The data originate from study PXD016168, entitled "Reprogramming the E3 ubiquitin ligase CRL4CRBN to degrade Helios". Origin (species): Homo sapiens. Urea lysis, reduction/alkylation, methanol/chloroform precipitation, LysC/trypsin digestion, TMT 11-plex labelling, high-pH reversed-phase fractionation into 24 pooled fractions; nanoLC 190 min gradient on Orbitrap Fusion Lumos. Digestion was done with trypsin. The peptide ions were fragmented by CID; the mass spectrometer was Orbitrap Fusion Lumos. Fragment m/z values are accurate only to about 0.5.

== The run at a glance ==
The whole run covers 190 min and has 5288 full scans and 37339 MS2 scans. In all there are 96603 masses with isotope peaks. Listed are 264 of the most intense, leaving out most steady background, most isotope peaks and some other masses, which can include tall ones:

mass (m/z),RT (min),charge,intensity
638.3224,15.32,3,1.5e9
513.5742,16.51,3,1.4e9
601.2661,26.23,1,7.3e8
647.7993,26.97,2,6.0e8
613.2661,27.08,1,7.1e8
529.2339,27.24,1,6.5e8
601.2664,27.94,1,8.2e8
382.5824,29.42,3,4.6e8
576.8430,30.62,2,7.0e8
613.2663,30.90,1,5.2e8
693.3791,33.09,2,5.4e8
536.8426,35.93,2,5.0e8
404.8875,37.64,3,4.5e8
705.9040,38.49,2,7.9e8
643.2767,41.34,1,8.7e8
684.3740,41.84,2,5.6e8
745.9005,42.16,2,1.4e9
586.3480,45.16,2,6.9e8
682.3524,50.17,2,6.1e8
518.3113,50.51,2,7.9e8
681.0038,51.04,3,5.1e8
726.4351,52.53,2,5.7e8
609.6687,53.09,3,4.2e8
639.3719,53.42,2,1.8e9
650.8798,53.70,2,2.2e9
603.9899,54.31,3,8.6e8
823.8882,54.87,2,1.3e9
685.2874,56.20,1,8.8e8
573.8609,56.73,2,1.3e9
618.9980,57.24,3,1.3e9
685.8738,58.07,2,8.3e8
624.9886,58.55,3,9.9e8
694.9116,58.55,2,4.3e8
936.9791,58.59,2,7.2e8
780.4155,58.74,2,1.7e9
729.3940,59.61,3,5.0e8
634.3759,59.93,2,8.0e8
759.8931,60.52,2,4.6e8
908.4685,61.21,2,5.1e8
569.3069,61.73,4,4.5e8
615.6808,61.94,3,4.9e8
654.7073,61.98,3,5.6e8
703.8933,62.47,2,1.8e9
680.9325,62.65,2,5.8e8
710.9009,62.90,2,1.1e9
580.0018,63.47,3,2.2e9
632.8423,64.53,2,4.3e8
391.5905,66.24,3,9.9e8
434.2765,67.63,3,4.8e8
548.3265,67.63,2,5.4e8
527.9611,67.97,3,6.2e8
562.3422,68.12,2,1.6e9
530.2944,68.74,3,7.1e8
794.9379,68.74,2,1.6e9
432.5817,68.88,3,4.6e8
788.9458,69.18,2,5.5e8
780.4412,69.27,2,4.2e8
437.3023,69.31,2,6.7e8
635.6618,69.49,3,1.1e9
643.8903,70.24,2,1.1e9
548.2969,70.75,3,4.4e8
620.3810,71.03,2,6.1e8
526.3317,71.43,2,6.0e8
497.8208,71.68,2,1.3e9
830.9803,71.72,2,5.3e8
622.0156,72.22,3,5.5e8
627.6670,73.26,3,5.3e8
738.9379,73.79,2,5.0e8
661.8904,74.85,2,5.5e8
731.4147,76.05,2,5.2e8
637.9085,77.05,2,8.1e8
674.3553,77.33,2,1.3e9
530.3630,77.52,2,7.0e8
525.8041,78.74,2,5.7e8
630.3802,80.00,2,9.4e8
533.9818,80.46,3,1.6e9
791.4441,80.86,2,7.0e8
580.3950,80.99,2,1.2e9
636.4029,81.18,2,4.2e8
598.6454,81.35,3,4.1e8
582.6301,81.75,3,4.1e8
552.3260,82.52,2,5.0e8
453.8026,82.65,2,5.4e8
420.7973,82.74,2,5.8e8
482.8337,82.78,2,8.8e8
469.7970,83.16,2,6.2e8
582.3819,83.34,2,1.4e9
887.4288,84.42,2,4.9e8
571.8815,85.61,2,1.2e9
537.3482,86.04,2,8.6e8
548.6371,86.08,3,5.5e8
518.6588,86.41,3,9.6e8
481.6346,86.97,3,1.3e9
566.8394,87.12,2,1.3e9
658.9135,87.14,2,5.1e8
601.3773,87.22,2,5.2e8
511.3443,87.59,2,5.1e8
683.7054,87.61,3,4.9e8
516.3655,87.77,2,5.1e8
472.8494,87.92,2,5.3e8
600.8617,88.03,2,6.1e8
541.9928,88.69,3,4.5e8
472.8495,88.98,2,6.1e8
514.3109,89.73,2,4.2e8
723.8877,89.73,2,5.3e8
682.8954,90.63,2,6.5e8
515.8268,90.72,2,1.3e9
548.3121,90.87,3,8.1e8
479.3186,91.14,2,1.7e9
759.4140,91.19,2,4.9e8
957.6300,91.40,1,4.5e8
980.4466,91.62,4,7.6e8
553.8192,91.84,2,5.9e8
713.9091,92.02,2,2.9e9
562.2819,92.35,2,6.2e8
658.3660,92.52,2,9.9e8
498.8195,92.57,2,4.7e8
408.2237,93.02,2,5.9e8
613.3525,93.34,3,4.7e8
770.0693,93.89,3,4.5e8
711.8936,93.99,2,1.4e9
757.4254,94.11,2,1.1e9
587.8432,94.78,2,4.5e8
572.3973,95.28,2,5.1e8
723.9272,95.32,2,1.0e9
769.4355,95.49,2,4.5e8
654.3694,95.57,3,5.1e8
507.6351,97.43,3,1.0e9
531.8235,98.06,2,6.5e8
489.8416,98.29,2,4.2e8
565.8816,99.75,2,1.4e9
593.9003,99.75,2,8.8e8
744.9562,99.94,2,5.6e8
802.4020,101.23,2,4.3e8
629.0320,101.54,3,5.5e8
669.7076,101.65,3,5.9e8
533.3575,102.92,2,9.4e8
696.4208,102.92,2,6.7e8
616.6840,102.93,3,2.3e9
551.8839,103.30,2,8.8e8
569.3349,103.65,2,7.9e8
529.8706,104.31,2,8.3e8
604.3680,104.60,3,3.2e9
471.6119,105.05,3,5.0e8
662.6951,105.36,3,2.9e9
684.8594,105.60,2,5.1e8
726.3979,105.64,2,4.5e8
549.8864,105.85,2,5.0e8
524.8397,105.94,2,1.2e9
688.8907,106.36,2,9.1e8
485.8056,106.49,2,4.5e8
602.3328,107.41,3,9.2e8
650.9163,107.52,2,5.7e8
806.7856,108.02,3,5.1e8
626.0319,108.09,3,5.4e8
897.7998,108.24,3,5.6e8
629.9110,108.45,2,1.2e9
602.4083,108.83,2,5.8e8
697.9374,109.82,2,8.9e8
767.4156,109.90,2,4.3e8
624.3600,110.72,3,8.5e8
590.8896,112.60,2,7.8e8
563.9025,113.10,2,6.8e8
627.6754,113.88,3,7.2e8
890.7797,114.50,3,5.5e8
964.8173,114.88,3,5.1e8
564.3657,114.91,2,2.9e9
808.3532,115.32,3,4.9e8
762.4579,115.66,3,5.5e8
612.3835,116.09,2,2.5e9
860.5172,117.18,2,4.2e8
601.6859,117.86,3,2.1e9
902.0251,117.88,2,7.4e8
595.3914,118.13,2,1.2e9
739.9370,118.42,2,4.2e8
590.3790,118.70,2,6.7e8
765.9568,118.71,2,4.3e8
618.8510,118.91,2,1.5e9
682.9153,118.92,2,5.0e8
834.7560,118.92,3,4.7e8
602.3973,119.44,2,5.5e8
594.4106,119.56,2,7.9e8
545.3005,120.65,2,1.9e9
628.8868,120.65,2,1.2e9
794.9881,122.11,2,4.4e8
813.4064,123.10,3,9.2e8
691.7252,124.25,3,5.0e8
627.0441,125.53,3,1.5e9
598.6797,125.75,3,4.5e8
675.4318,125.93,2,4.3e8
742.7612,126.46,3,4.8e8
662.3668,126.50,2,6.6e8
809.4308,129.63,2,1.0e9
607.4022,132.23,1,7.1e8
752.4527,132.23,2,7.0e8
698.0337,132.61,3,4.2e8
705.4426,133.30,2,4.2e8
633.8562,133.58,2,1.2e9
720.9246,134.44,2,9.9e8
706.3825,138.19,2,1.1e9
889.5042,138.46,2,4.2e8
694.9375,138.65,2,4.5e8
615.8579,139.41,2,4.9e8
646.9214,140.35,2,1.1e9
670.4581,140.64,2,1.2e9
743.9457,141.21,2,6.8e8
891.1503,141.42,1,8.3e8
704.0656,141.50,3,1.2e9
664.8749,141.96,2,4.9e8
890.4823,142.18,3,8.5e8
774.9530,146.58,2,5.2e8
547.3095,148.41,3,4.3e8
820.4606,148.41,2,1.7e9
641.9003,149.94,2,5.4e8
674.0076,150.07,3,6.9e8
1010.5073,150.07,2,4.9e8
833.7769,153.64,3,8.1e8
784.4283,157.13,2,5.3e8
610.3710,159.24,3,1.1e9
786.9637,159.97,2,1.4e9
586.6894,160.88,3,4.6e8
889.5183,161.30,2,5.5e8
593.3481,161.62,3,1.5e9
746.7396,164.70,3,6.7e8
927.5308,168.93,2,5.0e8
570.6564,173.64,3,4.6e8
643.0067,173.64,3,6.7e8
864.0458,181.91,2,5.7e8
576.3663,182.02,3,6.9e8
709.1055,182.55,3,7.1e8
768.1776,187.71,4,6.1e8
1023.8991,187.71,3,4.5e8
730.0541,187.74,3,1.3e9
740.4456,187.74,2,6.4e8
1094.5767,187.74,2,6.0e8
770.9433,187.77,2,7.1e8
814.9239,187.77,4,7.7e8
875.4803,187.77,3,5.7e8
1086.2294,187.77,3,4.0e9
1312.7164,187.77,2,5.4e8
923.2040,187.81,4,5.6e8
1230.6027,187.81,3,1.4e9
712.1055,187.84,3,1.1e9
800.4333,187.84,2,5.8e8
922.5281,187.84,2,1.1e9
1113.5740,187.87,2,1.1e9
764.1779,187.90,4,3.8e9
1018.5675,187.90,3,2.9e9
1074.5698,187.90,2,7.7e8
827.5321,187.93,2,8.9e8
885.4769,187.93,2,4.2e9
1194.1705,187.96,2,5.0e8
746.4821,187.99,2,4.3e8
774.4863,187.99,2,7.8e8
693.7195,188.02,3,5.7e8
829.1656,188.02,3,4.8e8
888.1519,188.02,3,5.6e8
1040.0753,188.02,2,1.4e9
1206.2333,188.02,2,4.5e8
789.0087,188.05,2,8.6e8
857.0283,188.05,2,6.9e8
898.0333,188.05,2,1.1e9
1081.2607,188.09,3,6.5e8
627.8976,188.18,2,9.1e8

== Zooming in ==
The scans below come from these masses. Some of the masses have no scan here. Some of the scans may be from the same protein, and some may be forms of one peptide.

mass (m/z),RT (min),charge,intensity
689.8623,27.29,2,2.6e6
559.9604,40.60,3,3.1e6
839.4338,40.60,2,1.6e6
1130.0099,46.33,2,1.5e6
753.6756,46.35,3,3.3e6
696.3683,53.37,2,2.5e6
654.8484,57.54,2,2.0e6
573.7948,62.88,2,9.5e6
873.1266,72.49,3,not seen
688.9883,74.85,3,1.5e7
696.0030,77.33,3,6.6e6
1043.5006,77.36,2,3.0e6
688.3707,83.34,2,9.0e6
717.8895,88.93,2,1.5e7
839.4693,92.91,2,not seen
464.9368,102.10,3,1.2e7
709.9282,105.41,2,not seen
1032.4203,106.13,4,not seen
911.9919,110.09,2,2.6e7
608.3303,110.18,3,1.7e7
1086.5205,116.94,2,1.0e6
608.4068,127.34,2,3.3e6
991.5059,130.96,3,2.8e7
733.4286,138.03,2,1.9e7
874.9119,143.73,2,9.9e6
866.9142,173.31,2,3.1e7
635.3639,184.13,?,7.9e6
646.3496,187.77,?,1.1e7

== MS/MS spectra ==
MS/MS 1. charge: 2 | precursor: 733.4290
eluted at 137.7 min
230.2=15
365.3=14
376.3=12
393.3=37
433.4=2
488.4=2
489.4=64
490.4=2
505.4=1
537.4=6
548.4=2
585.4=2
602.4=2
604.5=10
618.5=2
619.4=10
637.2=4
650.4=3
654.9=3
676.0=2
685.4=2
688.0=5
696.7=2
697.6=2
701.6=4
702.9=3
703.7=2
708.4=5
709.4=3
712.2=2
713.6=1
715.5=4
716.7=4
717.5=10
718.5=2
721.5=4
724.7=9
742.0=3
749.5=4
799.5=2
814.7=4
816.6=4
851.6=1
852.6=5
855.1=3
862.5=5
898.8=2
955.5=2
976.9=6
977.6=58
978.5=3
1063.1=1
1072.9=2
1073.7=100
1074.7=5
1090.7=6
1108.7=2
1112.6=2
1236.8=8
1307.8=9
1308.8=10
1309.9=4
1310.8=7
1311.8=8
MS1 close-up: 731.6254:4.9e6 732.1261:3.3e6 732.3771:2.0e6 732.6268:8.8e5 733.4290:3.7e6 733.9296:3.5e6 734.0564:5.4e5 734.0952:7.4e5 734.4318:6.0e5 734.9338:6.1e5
Top candidate: (+229.16)-YPC(+57.02)VLDLK(+229.16)
ID confidence: 99%
Lower-ranked matches: none
Protein: Inositol hexakisphosphate kinase 1 (IP6K1, Q92551)
Interpreted peaks: 365.3 is a1, 376.3 is y1, 393.3 is b1, 489.4 is y2, 537.4 is y7(2+), 604.5 is y3, 650.4 is b3, 717.5 is y4, 718.5 is y4 13C, 721.5 is a4, 724.7 is parent-18(2+), 749.5 is b4, 799.5 is y5-17, 816.6 is y5, 862.5 is b5, 977.6 is b6, 978.5 is b6 13C, 1073.7 is y7, 1074.7 is y7 13C, 1090.7 is b7

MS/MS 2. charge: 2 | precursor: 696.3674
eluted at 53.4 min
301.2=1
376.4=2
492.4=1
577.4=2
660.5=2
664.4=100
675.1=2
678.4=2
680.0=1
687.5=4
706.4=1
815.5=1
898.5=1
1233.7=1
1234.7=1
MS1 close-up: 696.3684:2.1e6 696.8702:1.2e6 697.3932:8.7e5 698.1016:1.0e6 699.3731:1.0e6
Top candidate: (+229.16)-AFEEM(+15.99)YK(+229.16)
ID confidence: 90%
Lower-ranked matches: none
Protein: Tudor domain-containing protein 7 (TDRD7, Q8NHU6)
Interpreted peaks: 301.2 is b1, 376.4 is y1, 577.4 is b3, 687.5 is parent-18(2+), 706.4 is b4

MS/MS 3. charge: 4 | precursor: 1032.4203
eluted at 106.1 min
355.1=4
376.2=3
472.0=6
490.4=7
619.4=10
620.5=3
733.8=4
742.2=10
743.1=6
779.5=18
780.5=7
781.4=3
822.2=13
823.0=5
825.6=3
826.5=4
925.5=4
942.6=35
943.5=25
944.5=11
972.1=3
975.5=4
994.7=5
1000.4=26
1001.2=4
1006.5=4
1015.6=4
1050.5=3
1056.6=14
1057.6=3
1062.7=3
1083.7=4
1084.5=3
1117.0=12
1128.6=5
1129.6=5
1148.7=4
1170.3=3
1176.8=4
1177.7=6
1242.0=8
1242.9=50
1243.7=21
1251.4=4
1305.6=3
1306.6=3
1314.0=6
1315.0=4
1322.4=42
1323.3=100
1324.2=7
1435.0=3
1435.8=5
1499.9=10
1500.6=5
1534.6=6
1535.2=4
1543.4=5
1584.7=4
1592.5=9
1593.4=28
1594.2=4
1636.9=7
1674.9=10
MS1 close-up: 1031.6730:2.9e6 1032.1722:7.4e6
Top candidate: (+229.16)-C(+57.02)EFC(+57.02)GC(+57.02)DFSGEAYESHEGMC(+57.02)PQ(+0.98)ESVYC(+57.02)ENK(+229.16) isolated at M+1
ID confidence: 50%
Lower-ranked matches: (+229.16)-C(+57.02)EFC(+57.02)GC(+57.02)DFSGEAYESHEGMC(+57.02)PQESVYC(+57.02)ENK(+229.16) isolated at M+2 - 40%
Deamidation and a 13C precursor both add about 1 Da.
Protein: TNF receptor-associated factor 4 (TRAF4, Q9BUZ4)
Interpreted peaks (top candidate): 376.2 is y1, 472.0 is y5(2+), 490.4 is y2, 619.4 is y3, 620.5 is y3 13C, 742.2 is y10(2+), 779.5 is y4, 780.5 is y4 13C, 826.5 is b4, 925.5 is y5-17, 942.6 is y5, 943.5 is y5 13C, 1083.7 is b16(2+), 1128.6 is y7, 1242.0 is b19(2+), 1305.6 is b8, 1306.6 is b8 13C, 1322.4 is b20(2+), 1499.9 is b23(2+), 1592.5 is b25(2+)

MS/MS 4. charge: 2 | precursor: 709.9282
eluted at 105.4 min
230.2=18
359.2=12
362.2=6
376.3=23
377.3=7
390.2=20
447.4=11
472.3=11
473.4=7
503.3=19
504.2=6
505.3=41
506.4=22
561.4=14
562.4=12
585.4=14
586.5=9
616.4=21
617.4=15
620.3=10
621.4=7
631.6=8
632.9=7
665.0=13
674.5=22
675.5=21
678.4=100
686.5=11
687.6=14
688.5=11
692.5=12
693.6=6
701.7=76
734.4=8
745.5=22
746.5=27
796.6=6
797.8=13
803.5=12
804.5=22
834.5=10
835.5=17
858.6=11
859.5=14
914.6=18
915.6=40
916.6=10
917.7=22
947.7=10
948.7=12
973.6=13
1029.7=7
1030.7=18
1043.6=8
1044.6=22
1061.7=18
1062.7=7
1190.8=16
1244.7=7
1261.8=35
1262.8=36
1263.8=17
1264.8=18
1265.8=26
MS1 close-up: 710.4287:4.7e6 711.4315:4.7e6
Top candidate: (+229.16)-C(+57.02)LLELNAK(+229.16)
ID confidence: 99%
Lower-ranked matches: none
Protein: Ubiquitin carboxyl-terminal hydrolase 28 (USP28, Q96RU2)
Interpreted peaks: 362.2 is a1, 376.3 is y1, 377.3 is y1 13C, 390.2 is b1, 447.4 is y2, 503.3 is b2, 504.2 is b2 13C, 561.4 is y3, 616.4 is b3, 674.5 is y4, 745.5 is b4, 803.5 is y5, 858.6 is b5, 916.6 is y6, 1029.7 is y7, 1043.6 is b7

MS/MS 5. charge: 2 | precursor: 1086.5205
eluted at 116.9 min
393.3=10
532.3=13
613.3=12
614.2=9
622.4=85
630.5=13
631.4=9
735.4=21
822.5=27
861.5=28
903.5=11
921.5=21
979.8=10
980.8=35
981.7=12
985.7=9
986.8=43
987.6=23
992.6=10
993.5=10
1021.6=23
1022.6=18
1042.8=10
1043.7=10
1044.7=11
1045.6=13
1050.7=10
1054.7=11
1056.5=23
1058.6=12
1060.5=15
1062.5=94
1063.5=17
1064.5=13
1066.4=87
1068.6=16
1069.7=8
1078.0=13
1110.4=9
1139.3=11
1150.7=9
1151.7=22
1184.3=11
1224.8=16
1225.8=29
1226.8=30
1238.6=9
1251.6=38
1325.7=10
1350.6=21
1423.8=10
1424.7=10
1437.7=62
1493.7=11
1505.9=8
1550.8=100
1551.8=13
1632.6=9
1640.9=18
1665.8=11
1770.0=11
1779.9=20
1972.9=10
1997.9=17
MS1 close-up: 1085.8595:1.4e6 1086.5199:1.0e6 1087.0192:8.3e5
Top candidate: (+229.16)-YNDISVTESSWEEVER
ID confidence: 99%
Lower-ranked matches: none
Protein: Ubiquitin carboxyl-terminal hydrolase 28 (USP28, Q96RU2)
Interpreted peaks: 393.3 is b1, 532.3 is y4, 622.4 is b3, 735.4 is b4, 822.5 is b5, 903.5 is b6-18, 921.5 is b6, 1021.6 is y8, 1022.6 is b7, 1150.7 is y9, 1151.7 is b8, 1238.6 is b9, 1251.6 is y10, 1325.7 is b10, 1350.6 is y11, 1437.7 is y12, 1493.7 is b11-18, 1550.8 is y13, 1551.8 is y13 13C, 1640.9 is b12, 1665.8 is y14, 1770.0 is b13, 1779.9 is y15, 1997.9 is b15

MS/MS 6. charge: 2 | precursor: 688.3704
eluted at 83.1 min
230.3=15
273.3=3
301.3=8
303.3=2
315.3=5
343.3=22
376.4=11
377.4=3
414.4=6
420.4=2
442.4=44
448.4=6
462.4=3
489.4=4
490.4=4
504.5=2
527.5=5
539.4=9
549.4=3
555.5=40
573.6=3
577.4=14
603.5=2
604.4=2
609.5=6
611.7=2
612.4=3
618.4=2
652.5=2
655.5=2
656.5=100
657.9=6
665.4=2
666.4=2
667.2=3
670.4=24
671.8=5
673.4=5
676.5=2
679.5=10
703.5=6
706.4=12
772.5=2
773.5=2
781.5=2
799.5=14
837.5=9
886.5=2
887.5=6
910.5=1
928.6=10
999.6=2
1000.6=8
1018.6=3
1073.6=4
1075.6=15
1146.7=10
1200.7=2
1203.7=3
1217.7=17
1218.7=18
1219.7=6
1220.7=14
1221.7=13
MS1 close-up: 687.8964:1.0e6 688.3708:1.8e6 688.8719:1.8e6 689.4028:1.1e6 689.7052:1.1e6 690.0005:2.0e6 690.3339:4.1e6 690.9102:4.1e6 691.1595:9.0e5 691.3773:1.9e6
Relative to scan 2, this peptide measures about 15.99 Da lighter. The peaks in common include that scan's b1, b3, b4 and y1.
Top candidate: (+229.16)-AFEEMYK(+229.16)
ID confidence: 99%
Lower-ranked matches: none
Protein: Tudor domain-containing protein 7 (TDRD7, Q8NHU6)
Interpreted peaks: 273.3 is a1, 301.3 is b1, 376.4 is y1, 377.4 is y1 13C, 420.4 is a2, 448.4 is b2, 539.4 is y2, 549.4 is a3, 577.4 is b3, 652.5 is y3-18, 670.4 is y3, 679.5 is parent-18(2+), 706.4 is b4, 781.5 is y4-18, 799.5 is y4, 837.5 is b5, 910.5 is y5-18, 928.6 is y5, 1000.6 is b6, 1075.6 is y6

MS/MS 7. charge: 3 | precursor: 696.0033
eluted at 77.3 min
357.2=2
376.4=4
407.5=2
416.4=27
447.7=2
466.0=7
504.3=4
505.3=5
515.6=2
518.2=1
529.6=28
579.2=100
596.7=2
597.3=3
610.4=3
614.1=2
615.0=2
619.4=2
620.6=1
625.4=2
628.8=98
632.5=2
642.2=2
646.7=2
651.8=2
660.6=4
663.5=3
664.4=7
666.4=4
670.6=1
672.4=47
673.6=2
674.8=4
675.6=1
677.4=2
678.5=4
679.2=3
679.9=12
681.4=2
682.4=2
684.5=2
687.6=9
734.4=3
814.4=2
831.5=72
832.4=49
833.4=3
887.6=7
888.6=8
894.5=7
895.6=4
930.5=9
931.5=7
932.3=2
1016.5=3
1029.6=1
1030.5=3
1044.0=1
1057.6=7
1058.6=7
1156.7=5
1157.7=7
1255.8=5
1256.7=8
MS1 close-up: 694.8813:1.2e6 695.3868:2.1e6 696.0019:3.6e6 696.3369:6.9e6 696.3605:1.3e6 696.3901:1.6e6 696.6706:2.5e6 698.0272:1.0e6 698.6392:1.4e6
Top candidate: (+229.16)-GYSDEIYVVPDDSQNR
ID confidence: 90%
Lower-ranked matches: none
Protein: Rho GTPase-activating protein 5 (ARHGAP5, Q13017)
Interpreted peaks: 416.4 is y7(2+), 466.0 is y8(2+), 504.3 is y4, 529.6 is b7(2+), 579.2 is b8(2+), 619.4 is y5, 628.8 is b9(2+), 734.4 is y6, 831.5 is y7, 832.4 is y7 13C, 894.5 is b6, 895.6 is b6 13C, 930.5 is y8, 1029.6 is y9, 1057.6 is b7, 1156.7 is b8, 1255.8 is b9

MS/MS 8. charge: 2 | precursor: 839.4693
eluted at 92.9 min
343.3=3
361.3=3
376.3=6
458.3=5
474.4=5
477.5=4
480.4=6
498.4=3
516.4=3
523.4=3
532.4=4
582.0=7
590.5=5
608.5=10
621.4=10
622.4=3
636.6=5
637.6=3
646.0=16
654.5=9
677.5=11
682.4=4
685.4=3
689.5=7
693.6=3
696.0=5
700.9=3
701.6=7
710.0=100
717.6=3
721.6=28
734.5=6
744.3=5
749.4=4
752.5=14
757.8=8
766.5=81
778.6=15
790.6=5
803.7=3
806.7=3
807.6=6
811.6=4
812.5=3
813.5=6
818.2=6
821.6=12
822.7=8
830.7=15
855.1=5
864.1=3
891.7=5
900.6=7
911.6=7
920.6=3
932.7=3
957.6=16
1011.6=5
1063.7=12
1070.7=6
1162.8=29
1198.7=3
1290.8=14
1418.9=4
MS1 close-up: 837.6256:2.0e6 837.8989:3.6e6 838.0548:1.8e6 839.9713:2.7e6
Top candidate: (+229.16)-IHQIGPGMVQQIQ
ID confidence: 99%
Lower-ranked matches: none
Protein: DnaJ homolog subfamily A member 1 (DNAJA1, P31689)
Interpreted peaks: 343.3 is b1, 480.4 is b2, 498.4 is y4-18, 516.4 is y4, 590.5 is b3-18, 608.5 is b3, 646.0 is b10(2+), 693.6 is a4, 710.0 is b11(2+), 721.6 is b4, 766.5 is b12(2+), 778.6 is b5, 830.7 is parent-18(2+), 900.6 is y8, 932.7 is b7, 957.6 is y9, 1063.7 is b8, 1070.7 is y10, 1162.8 is b9, 1198.7 is y11, 1290.8 is b10, 1418.9 is b11

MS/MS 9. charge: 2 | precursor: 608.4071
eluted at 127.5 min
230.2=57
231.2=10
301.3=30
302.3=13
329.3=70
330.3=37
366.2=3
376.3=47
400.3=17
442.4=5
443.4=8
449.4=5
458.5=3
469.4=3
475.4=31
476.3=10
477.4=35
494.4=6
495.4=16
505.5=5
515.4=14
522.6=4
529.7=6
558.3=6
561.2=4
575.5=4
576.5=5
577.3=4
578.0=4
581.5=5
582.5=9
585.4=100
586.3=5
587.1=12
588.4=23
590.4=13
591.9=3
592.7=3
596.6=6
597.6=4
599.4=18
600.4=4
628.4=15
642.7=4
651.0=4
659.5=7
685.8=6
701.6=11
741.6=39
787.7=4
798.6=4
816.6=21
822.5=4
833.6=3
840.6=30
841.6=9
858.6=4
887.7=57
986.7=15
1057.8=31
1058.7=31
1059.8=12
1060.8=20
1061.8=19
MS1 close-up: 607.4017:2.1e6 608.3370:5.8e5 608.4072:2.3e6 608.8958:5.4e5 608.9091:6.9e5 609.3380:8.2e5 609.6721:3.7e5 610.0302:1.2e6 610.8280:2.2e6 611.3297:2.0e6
Top candidate: (+229.16)-VADLLVK(+229.16)
ID confidence: 99%
Lower-ranked matches: none
Protein: Tudor domain-containing protein 7 (TDRD7, Q8NHU6)
Interpreted peaks: 301.3 is a1, 329.3 is b1, 376.3 is y1, 400.3 is b2, 458.5 is y2-17, 475.4 is y2, 476.3 is y2 13C, 515.4 is b3, 588.4 is y3, 599.4 is parent-18(2+), 628.4 is b4, 701.6 is y4, 741.6 is b5, 798.6 is y5-18, 816.6 is y5, 822.5 is b6-18, 840.6 is b6, 841.6 is b6 13C, 887.7 is y6

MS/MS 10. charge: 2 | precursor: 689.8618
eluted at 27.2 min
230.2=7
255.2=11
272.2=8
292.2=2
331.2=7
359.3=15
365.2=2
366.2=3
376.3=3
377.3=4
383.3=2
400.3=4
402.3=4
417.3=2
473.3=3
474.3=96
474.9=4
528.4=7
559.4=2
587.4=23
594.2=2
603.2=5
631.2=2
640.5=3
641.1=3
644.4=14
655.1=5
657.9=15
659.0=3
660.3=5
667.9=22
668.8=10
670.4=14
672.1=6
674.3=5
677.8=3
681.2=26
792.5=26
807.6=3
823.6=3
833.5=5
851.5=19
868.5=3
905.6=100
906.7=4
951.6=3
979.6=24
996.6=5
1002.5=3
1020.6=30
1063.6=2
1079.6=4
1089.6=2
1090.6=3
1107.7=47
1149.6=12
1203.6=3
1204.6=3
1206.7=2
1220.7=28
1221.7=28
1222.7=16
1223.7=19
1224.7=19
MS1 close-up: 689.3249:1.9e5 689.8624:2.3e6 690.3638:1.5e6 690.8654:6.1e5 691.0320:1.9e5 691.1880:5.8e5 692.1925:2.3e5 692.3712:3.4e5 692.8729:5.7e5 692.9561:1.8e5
Top candidate: (+229.16)-EDITYQQPR
ID confidence: 99%
Lower-ranked matches: none
Protein: Alpha-ketoglutarate-dependent dioxygenase alkB homolog 3 (ALKBH3, Q96Q83)
Interpreted peaks: 255.2 is y2-17, 272.2 is y2, 331.2 is a1, 359.3 is b1, 383.3 is y3-17, 400.3 is y3, 474.3 is b2, 528.4 is y4, 559.4 is a3, 587.4 is b3, 670.4 is b4-18, 681.2 is parent-18(2+), 792.5 is y6, 833.5 is b5-18, 851.5 is b5, 905.6 is y7, 906.7 is y7 13C, 951.6 is a6, 979.6 is b6, 1002.5 is y8-18, 1020.6 is y8, 1079.6 is a7, 1089.6 is b7-18, 1090.6 is b7-17, 1107.7 is b7, 1204.6 is b8

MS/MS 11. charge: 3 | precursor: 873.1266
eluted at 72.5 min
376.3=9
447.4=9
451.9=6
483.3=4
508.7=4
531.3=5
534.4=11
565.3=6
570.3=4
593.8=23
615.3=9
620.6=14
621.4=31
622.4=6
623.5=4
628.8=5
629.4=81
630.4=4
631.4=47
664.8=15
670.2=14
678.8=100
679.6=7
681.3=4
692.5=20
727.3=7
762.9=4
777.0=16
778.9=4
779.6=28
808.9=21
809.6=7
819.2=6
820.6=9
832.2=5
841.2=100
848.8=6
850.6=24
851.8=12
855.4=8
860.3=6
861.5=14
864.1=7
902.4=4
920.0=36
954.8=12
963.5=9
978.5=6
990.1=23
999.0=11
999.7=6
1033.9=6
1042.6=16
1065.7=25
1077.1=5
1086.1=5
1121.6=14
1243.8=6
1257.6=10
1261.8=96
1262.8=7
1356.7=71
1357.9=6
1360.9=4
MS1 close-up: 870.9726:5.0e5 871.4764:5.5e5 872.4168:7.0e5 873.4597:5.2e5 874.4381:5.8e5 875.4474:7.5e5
Top candidate: (+229.16)-EGDHSFINGAVPVSQASASSAK(+229.16)
ID confidence: 99%
Lower-ranked matches: none
Protein: Zinc fingers and homeoboxes protein 3 (ZHX3, Q9H4I2)
Interpreted peaks: 376.3 is y1, 447.4 is y2, 451.9 is b6(2+), 531.3 is b3, 534.4 is y3, 565.3 is b8(2+), 593.8 is b9(2+), 621.4 is y4, 629.4 is b10(2+), 631.4 is y11(2+), 670.2 is b11-18(2+), 678.8 is b11(2+), 692.5 is y5, 777.0 is b13(2+), 779.6 is y6, 820.6 is b14(2+), 850.6 is y7, 902.4 is b6, 920.0 is b16(2+), 954.8 is b17-18(2+), 963.5 is b17(2+), 978.5 is y8, 990.1 is b18-18(2+), 999.0 is b18(2+), 1042.6 is b19(2+), 1065.7 is y9, 1077.1 is b20-18(2+), 1086.1 is b20(2+), 1243.8 is y11-18, 1257.6 is b10, 1261.8 is y11, 1262.8 is y11 13C, 1356.7 is b11, 1357.9 is b11 13C, 1360.9 is y12

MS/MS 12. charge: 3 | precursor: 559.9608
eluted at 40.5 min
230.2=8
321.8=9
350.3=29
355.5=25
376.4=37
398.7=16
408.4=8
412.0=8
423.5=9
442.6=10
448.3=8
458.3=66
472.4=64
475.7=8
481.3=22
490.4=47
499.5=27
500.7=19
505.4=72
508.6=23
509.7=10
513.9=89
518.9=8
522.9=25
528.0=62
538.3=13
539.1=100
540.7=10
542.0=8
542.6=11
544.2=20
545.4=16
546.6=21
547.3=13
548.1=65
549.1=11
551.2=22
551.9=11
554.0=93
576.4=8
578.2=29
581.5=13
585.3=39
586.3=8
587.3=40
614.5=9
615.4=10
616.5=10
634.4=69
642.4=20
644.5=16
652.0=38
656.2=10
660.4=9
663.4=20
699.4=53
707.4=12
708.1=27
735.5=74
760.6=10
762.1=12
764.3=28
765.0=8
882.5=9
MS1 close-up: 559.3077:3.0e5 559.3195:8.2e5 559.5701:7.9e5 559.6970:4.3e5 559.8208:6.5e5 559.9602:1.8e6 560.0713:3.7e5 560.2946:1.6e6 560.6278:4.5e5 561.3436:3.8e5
Top candidate: (+229.16)-MSHGGPFTEEK(+229.16)
ID confidence: 99%
Lower-ranked matches: none
Protein: Solute carrier family 15 member 4 (SLC15A4, Q8N697)
Interpreted peaks: 321.8 is b4(2+), 350.3 is b5(2+), 376.4 is y1, 448.3 is b2, 472.4 is b7(2+), 490.4 is y6(2+), 505.4 is y2, 513.9 is b8-18(2+), 518.9 is y7(2+), 522.9 is b8(2+), 547.3 is y8(2+), 554.0 is parent-18(3+), 585.3 is b3, 586.3 is b3 13C, 587.3 is b9(2+), 634.4 is y3, 642.4 is b4, 652.0 is b10(2+), 699.4 is b5, 735.5 is y4, 882.5 is y5

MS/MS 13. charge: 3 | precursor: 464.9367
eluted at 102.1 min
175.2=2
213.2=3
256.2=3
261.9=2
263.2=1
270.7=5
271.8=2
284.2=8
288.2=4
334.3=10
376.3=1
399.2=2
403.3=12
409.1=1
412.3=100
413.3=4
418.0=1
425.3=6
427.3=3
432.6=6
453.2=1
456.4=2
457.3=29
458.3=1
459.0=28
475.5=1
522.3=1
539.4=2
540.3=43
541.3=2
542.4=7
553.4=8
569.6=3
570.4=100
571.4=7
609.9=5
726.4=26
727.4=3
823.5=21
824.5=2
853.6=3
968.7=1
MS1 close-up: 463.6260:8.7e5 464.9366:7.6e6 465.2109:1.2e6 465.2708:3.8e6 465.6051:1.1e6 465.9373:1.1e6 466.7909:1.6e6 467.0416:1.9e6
Top candidate: (+229.16)-LNIPWN(+0.98)HIR
ID confidence: 99%
Lower-ranked matches: none
Protein: L-aminoadipate-semialdehyde dehydrogenase-phosphopantetheinyl transferase (AASDHPPT, Q9NRN7)
Interpreted peaks: 175.2 is y1, 213.2 is y3(2+), 270.7 is y4(2+), 288.2 is y2, 334.3 is b4(2+), 403.3 is y6-18(2+), 412.3 is y6(2+), 425.3 is y3, 427.3 is b5(2+), 457.3 is b2, 458.3 is b2 13C, 459.0 is parent-18(3+), 540.3 is y4, 541.3 is y4 13C, 542.4 is a3, 570.4 is b3, 571.4 is b3 13C, 609.9 is b8(2+), 726.4 is y5, 727.4 is y5 13C, 823.5 is y6, 824.5 is y6 13C, 853.6 is b5, 968.7 is b6

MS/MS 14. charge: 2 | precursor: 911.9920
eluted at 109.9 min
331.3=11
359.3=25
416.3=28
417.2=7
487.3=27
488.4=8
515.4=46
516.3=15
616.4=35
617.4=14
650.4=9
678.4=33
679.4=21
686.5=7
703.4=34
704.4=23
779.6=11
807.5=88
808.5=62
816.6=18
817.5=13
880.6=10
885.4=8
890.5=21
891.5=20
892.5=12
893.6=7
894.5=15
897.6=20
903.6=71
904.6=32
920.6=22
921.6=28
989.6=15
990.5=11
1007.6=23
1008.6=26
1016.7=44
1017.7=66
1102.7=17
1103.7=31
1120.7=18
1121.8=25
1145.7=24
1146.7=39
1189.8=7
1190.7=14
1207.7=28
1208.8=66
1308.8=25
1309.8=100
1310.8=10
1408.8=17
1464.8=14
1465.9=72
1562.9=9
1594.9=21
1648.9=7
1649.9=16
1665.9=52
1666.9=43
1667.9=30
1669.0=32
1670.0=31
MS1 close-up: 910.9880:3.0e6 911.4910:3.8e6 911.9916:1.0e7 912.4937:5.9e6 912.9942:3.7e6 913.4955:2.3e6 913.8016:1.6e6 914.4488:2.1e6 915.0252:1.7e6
Top candidate: (+229.16)-EGVYEISLSPTGVSR
ID confidence: 99%
Lower-ranked matches: none
Protein: Alpha-ketoglutarate-dependent dioxygenase alkB homolog 3 (ALKBH3, Q96Q83)
Interpreted peaks: 331.3 is a1, 359.3 is b1, 416.3 is b2, 417.2 is b2 13C, 487.3 is a3, 515.4 is b3, 516.3 is b3 13C, 616.4 is y6, 617.4 is y6 13C, 650.4 is a4, 678.4 is b4, 686.5 is y7-17, 703.4 is y7, 779.6 is a5, 807.5 is b5, 816.6 is y8, 885.4 is y9-18, 920.6 is b6, 989.6 is b7-18, 990.5 is b7-18 13C, 1007.6 is b7, 1016.7 is y10, 1102.7 is b8-18, 1120.7 is b8, 1145.7 is y11, 1189.8 is b9-18, 1207.7 is b9, 1308.8 is y12, 1464.8 is y14, 1648.9 is b14

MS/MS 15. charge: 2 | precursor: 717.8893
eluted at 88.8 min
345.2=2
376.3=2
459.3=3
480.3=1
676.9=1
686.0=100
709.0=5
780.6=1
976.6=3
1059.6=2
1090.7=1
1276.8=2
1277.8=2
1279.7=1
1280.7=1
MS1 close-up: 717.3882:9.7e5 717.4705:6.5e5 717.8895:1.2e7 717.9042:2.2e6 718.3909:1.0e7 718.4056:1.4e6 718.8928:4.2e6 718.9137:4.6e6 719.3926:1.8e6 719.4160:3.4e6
Top candidate: (+229.16)-DYM(+15.99)FSGLK(+229.16)
ID confidence: 90%
Lower-ranked matches: none
Protein: Protein XRP2 (RP2, O75695)
Interpreted peaks: 376.3 is y1, 480.3 is a2, 709.0 is parent-18(2+), 780.6 is y5, 1059.6 is b7

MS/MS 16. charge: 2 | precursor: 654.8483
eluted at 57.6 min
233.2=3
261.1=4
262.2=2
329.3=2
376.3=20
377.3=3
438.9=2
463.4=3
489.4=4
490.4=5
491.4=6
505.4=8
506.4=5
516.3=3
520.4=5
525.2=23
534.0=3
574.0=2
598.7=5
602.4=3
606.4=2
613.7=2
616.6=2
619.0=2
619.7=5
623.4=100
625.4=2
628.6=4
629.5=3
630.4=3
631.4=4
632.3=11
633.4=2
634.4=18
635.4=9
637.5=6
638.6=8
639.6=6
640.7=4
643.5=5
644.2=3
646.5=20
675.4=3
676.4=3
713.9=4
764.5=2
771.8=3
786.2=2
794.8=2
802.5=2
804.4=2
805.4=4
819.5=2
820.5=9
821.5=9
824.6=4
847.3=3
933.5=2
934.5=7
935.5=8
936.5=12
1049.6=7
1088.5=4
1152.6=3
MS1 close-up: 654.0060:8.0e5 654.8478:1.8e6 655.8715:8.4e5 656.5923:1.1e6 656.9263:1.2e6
Top candidate: LFLDGEEEK(+229.16)
ID confidence: 99%
Lower-ranked matches: none
Protein: L-aminoadipate-semialdehyde dehydrogenase-phosphopantetheinyl transferase (AASDHPPT, Q9NRN7)
Interpreted peaks: 233.2 is a2, 261.1 is b2, 376.3 is y1, 377.3 is y1 13C, 489.4 is b4, 505.4 is y2, 525.2 is y7(2+), 634.4 is y3, 635.4 is y3 13C, 675.4 is b6, 802.5 is y5-18, 804.4 is b7, 820.5 is y5, 933.5 is b8, 935.5 is y6

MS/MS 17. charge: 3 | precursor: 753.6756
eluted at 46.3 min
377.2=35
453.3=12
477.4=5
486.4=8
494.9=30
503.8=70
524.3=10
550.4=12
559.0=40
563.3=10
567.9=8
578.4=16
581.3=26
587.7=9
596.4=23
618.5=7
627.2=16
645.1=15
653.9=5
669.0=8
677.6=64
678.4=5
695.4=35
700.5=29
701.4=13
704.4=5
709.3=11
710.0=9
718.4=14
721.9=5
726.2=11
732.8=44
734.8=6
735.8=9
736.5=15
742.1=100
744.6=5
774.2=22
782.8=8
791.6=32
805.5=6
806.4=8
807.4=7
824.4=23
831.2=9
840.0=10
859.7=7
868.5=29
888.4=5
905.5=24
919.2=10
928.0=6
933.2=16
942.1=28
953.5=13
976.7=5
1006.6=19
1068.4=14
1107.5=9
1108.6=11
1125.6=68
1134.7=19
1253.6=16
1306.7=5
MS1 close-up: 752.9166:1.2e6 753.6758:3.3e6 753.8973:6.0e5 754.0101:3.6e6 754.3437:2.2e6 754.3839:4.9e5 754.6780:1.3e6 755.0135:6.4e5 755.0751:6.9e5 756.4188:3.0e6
Top candidate: (+229.16)-NSFVNNTQGDEENGFSDR
ID confidence: 99%
Lower-ranked matches: none
Protein: Rho GTPase-activating protein 5 (ARHGAP5, Q13017)
Interpreted peaks: 377.2 is y3, 477.4 is y8(2+), 503.8 is b7(2+), 524.3 is y4, 550.4 is a3, 563.3 is y10(2+) or y5-18, 567.9 is b8(2+), 578.4 is b3, 581.3 is y5, 596.4 is b9(2+), 618.5 is y11-18(2+), 627.2 is y11(2+), 645.1 is b10-18(2+), 653.9 is b10(2+), 669.0 is y12-18(2+), 677.6 is b4, 695.4 is y6, 718.4 is b11(2+), 734.8 is y13(2+), 791.6 is b5, 806.4 is y7-18, 824.4 is y7, 840.0 is b13(2+), 868.5 is b14(2+), 888.4 is b6-17, 905.5 is b6, 933.2 is b15-18(2+), 942.1 is b15(2+), 953.5 is y8, 976.7 is b16-18(2+), 1006.6 is b7, 1068.4 is y9, 1107.5 is y10-18, 1125.6 is y10, 1134.7 is b8, 1253.6 is y11, 1306.7 is b10

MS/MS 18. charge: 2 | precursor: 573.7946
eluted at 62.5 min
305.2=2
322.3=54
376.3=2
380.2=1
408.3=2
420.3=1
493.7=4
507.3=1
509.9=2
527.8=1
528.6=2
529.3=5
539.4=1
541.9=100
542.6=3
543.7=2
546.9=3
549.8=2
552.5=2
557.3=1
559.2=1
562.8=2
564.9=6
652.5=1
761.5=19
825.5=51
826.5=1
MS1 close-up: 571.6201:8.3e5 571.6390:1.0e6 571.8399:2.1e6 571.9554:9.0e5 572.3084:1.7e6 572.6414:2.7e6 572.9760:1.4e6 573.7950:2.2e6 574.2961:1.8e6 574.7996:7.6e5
Top candidate: (+229.16)-M(+15.99)FVSDFR
ID confidence: 60%
Lower-ranked matches: none
Protein: Cell division control protein 45 homolog (CDC45, O75419), if the peptide is right
Interpreted peaks: 322.3 is y2, 564.9 is parent-18(2+), 825.5 is b5, 826.5 is b5 13C

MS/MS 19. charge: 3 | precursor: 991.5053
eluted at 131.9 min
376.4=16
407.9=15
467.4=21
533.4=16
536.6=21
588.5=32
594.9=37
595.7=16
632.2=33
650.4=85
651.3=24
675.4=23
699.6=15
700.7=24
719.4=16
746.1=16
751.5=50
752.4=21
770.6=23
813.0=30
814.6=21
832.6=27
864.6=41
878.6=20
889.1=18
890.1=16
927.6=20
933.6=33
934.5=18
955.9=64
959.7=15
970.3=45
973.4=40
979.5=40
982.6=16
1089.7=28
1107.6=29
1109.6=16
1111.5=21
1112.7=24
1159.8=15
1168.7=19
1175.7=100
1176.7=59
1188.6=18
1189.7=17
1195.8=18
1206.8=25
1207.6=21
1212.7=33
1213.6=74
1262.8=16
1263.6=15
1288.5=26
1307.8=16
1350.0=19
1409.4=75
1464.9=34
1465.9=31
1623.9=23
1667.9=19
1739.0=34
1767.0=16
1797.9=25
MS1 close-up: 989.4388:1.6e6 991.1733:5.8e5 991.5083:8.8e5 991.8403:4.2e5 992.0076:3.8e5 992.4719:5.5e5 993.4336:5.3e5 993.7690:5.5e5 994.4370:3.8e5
Top candidate: unassigned

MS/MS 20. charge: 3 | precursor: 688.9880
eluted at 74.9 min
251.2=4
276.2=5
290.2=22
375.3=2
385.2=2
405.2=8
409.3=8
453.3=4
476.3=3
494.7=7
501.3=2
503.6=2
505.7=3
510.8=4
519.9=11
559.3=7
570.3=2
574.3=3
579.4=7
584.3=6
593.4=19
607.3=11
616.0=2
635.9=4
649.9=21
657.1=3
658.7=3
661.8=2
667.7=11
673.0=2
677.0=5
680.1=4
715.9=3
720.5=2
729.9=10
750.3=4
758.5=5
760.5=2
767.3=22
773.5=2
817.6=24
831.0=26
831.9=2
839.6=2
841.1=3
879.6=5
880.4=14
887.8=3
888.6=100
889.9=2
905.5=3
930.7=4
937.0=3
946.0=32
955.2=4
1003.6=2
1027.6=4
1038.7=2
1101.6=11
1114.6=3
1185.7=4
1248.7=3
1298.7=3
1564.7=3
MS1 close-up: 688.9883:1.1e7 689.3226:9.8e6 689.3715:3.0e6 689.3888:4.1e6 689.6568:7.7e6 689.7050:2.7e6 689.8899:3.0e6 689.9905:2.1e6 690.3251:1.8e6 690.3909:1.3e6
Top candidate: (+229.16)-RDYLSSSFLC(+57.02)SDDDR
ID confidence: 99%
Lower-ranked matches: none
Protein: Serine/threonine-protein kinase greatwall (MASTL, Q96GX5)
Interpreted peaks: 251.2 is b2(2+), 290.2 is y2, 405.2 is y3, 476.3 is b6(2+), 501.3 is b2, 510.8 is b7-18(2+), 519.9 is b7(2+), 584.3 is b8-18(2+), 593.4 is b8(2+), 607.3 is y5, 635.9 is y11-18(2+), 649.9 is b9(2+), 729.9 is b10(2+), 750.3 is y6-17, 767.3 is y6, 773.5 is b11(2+), 831.0 is b12(2+), 879.6 is b13-18(2+), 880.4 is y7, 888.6 is b13(2+), 937.0 is b14-18(2+), 946.0 is b14(2+), 1027.6 is y8, 1038.7 is b7, 1114.6 is y9, 1185.7 is b8, 1298.7 is b9, 1564.7 is y13

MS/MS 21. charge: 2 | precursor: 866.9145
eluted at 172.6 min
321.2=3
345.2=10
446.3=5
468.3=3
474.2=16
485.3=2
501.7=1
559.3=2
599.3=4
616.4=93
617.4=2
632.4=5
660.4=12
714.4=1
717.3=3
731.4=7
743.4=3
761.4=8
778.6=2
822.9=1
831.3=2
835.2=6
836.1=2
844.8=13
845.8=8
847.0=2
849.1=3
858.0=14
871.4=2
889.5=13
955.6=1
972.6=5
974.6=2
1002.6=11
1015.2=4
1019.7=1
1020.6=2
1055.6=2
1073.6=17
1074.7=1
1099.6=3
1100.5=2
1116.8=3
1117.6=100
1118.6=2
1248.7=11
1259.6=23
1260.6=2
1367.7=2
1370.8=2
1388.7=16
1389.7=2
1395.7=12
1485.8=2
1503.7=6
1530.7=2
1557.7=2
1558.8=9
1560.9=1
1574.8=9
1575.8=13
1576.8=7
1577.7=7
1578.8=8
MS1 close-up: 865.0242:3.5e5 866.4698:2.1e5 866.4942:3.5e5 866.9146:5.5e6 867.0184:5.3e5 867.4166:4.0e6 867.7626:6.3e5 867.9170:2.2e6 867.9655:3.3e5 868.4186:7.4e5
Top candidate: (+229.16)-DEWTQLDMFYR
ID confidence: 99%
Lower-ranked matches: none
Protein: L-aminoadipate-semialdehyde dehydrogenase-phosphopantetheinyl transferase (AASDHPPT, Q9NRN7)
Interpreted peaks: 321.2 is y2-17, 345.2 is b1, 446.3 is a2, 468.3 is y3-17, 474.2 is b2, 485.3 is y3, 599.3 is y4-17, 616.4 is y4, 617.4 is y4 13C, 632.4 is a3, 660.4 is b3, 731.4 is y5, 743.4 is b4-18, 761.4 is b4, 858.0 is parent-18(2+), 889.5 is b5, 972.6 is y7, 1002.6 is b6, 1055.6 is y8-18, 1073.6 is y8, 1074.7 is y8 13C, 1099.6 is b7-18, 1117.6 is b7, 1118.6 is b7 13C, 1248.7 is b8, 1259.6 is y9, 1260.6 is y9 13C, 1370.8 is y10-18, 1388.7 is y10, 1389.7 is y10 13C, 1395.7 is b9, 1558.8 is b10

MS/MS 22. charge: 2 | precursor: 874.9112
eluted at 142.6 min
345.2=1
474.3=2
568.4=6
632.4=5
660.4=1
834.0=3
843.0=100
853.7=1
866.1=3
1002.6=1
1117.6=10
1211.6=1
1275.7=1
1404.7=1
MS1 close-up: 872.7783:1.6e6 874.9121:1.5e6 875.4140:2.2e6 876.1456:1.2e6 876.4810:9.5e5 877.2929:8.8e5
Compared with scan 21, this peptide measures about 15.99 Da heavier. Shared peaks include that scan's b1, b2, b3, b6 and b7. Shifted by that mass: scan 21's y9 to 1275.7, y10 to 1404.7.
Top candidate: (+229.16)-DEWTQLDM(+15.99)FYR
ID confidence: 99%
Lower-ranked matches: none
Protein: L-aminoadipate-semialdehyde dehydrogenase-phosphopantetheinyl transferase (AASDHPPT, Q9NRN7)
Interpreted peaks: 345.2 is b1, 474.3 is b2, 660.4 is b3, 866.1 is parent-18(2+), 1002.6 is b6, 1117.6 is b7, 1275.7 is y9, 1404.7 is y10

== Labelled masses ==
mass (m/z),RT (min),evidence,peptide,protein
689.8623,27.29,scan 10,(+229.16)-EDITYQQPR,ALKBH3
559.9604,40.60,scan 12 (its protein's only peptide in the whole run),(+229.16)-MSHGGPFTEEK(+229.16),SLC15A4 (rests on one peptide)
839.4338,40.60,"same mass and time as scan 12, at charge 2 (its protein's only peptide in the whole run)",(+229.16)-MSHGGPFTEEK(+229.16),SLC15A4 (rests on one peptide)
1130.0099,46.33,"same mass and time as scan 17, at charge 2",(+229.16)-NSFVNNTQGDEENGFSDR,ARHGAP5
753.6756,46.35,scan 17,(+229.16)-NSFVNNTQGDEENGFSDR,ARHGAP5
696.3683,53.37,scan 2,(+229.16)-AFEEM(+15.99)YK(+229.16),TDRD7
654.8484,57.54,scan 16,LFLDGEEEK(+229.16),AASDHPPT
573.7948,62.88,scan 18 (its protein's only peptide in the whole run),(+229.16)-M(+15.99)FVSDFR (uncertain),"CDC45, if the peptide is right (rests on one peptide)"
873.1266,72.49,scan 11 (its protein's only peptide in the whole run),(+229.16)-EGDHSFINGAVPVSQASASSAK(+229.16),ZHX3 (rests on one peptide)
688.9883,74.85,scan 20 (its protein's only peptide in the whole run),(+229.16)-RDYLSSSFLC(+57.02)SDDDR,MASTL (rests on one peptide)
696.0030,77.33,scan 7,(+229.16)-GYSDEIYVVPDDSQNR,ARHGAP5
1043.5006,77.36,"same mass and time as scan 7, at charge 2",(+229.16)-GYSDEIYVVPDDSQNR,ARHGAP5
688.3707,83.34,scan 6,(+229.16)-AFEEMYK(+229.16),TDRD7
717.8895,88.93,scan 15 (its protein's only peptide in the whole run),(+229.16)-DYM(+15.99)FSGLK(+229.16),RP2 (rests on one peptide)
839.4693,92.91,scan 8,(+229.16)-IHQIGPGMVQQIQ,DNAJA1
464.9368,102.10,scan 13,(+229.16)-LNIPWN(+0.98)HIR,AASDHPPT
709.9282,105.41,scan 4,(+229.16)-C(+57.02)LLELNAK(+229.16),USP28
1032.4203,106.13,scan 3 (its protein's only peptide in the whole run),(+229.16)-C(+57.02)EFC(+57.02)GC(+57.02)DFSGEAYESHEGMC(+57.02)PQ(+0.98)ESVYC(+57.02)ENK(+229.16) isolated at M+1 (uncertain),TRAF4 (rests on one peptide)
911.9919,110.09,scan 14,(+229.16)-EGVYEISLSPTGVSR,ALKBH3
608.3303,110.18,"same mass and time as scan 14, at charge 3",(+229.16)-EGVYEISLSPTGVSR,ALKBH3
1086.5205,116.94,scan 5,(+229.16)-YNDISVTESSWEEVER,USP28
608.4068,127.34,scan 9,(+229.16)-VADLLVK(+229.16),TDRD7
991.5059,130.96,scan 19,not assigned,-
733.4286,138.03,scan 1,(+229.16)-YPC(+57.02)VLDLK(+229.16),IP6K1
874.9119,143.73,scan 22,(+229.16)-DEWTQLDM(+15.99)FYR,AASDHPPT
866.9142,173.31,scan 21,(+229.16)-DEWTQLDMFYR,AASDHPPT
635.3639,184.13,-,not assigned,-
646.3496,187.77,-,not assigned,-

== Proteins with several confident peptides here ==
- Scans 2, 6 and 9: 2 peptides of Tudor domain-containing protein 7 (TDRD7, Q8NHU6). These scans cover residues 345-351 and 364-370 of its 1098 residues.
- Scans 4 and 5: 2 peptides of Ubiquitin carboxyl-terminal hydrolase 28 (USP28, Q96RU2). These scans cover residues 616-631 and 952-959 of its 1077 residues.
- Scans 7 and 17: 2 peptides of Rho GTPase-activating protein 5 (ARHGAP5, Q13017). These scans cover residues 1103-1118 and 1123-1140 of its 1502 residues.
- Scans 10 and 14: 2 peptides of Alpha-ketoglutarate-dependent dioxygenase alkB homolog 3 (ALKBH3, Q96Q83). These scans cover residues 75-89 and 123-131 of its 286 residues.
- Scans 13, 16, 21 and 22: 3 peptides of L-aminoadipate-semialdehyde dehydrogenase-phosphopantetheinyl transferase (AASDHPPT, Q9NRN7). These scans cover residues 75-83, 165-175 and 218-226 of its 309 residues.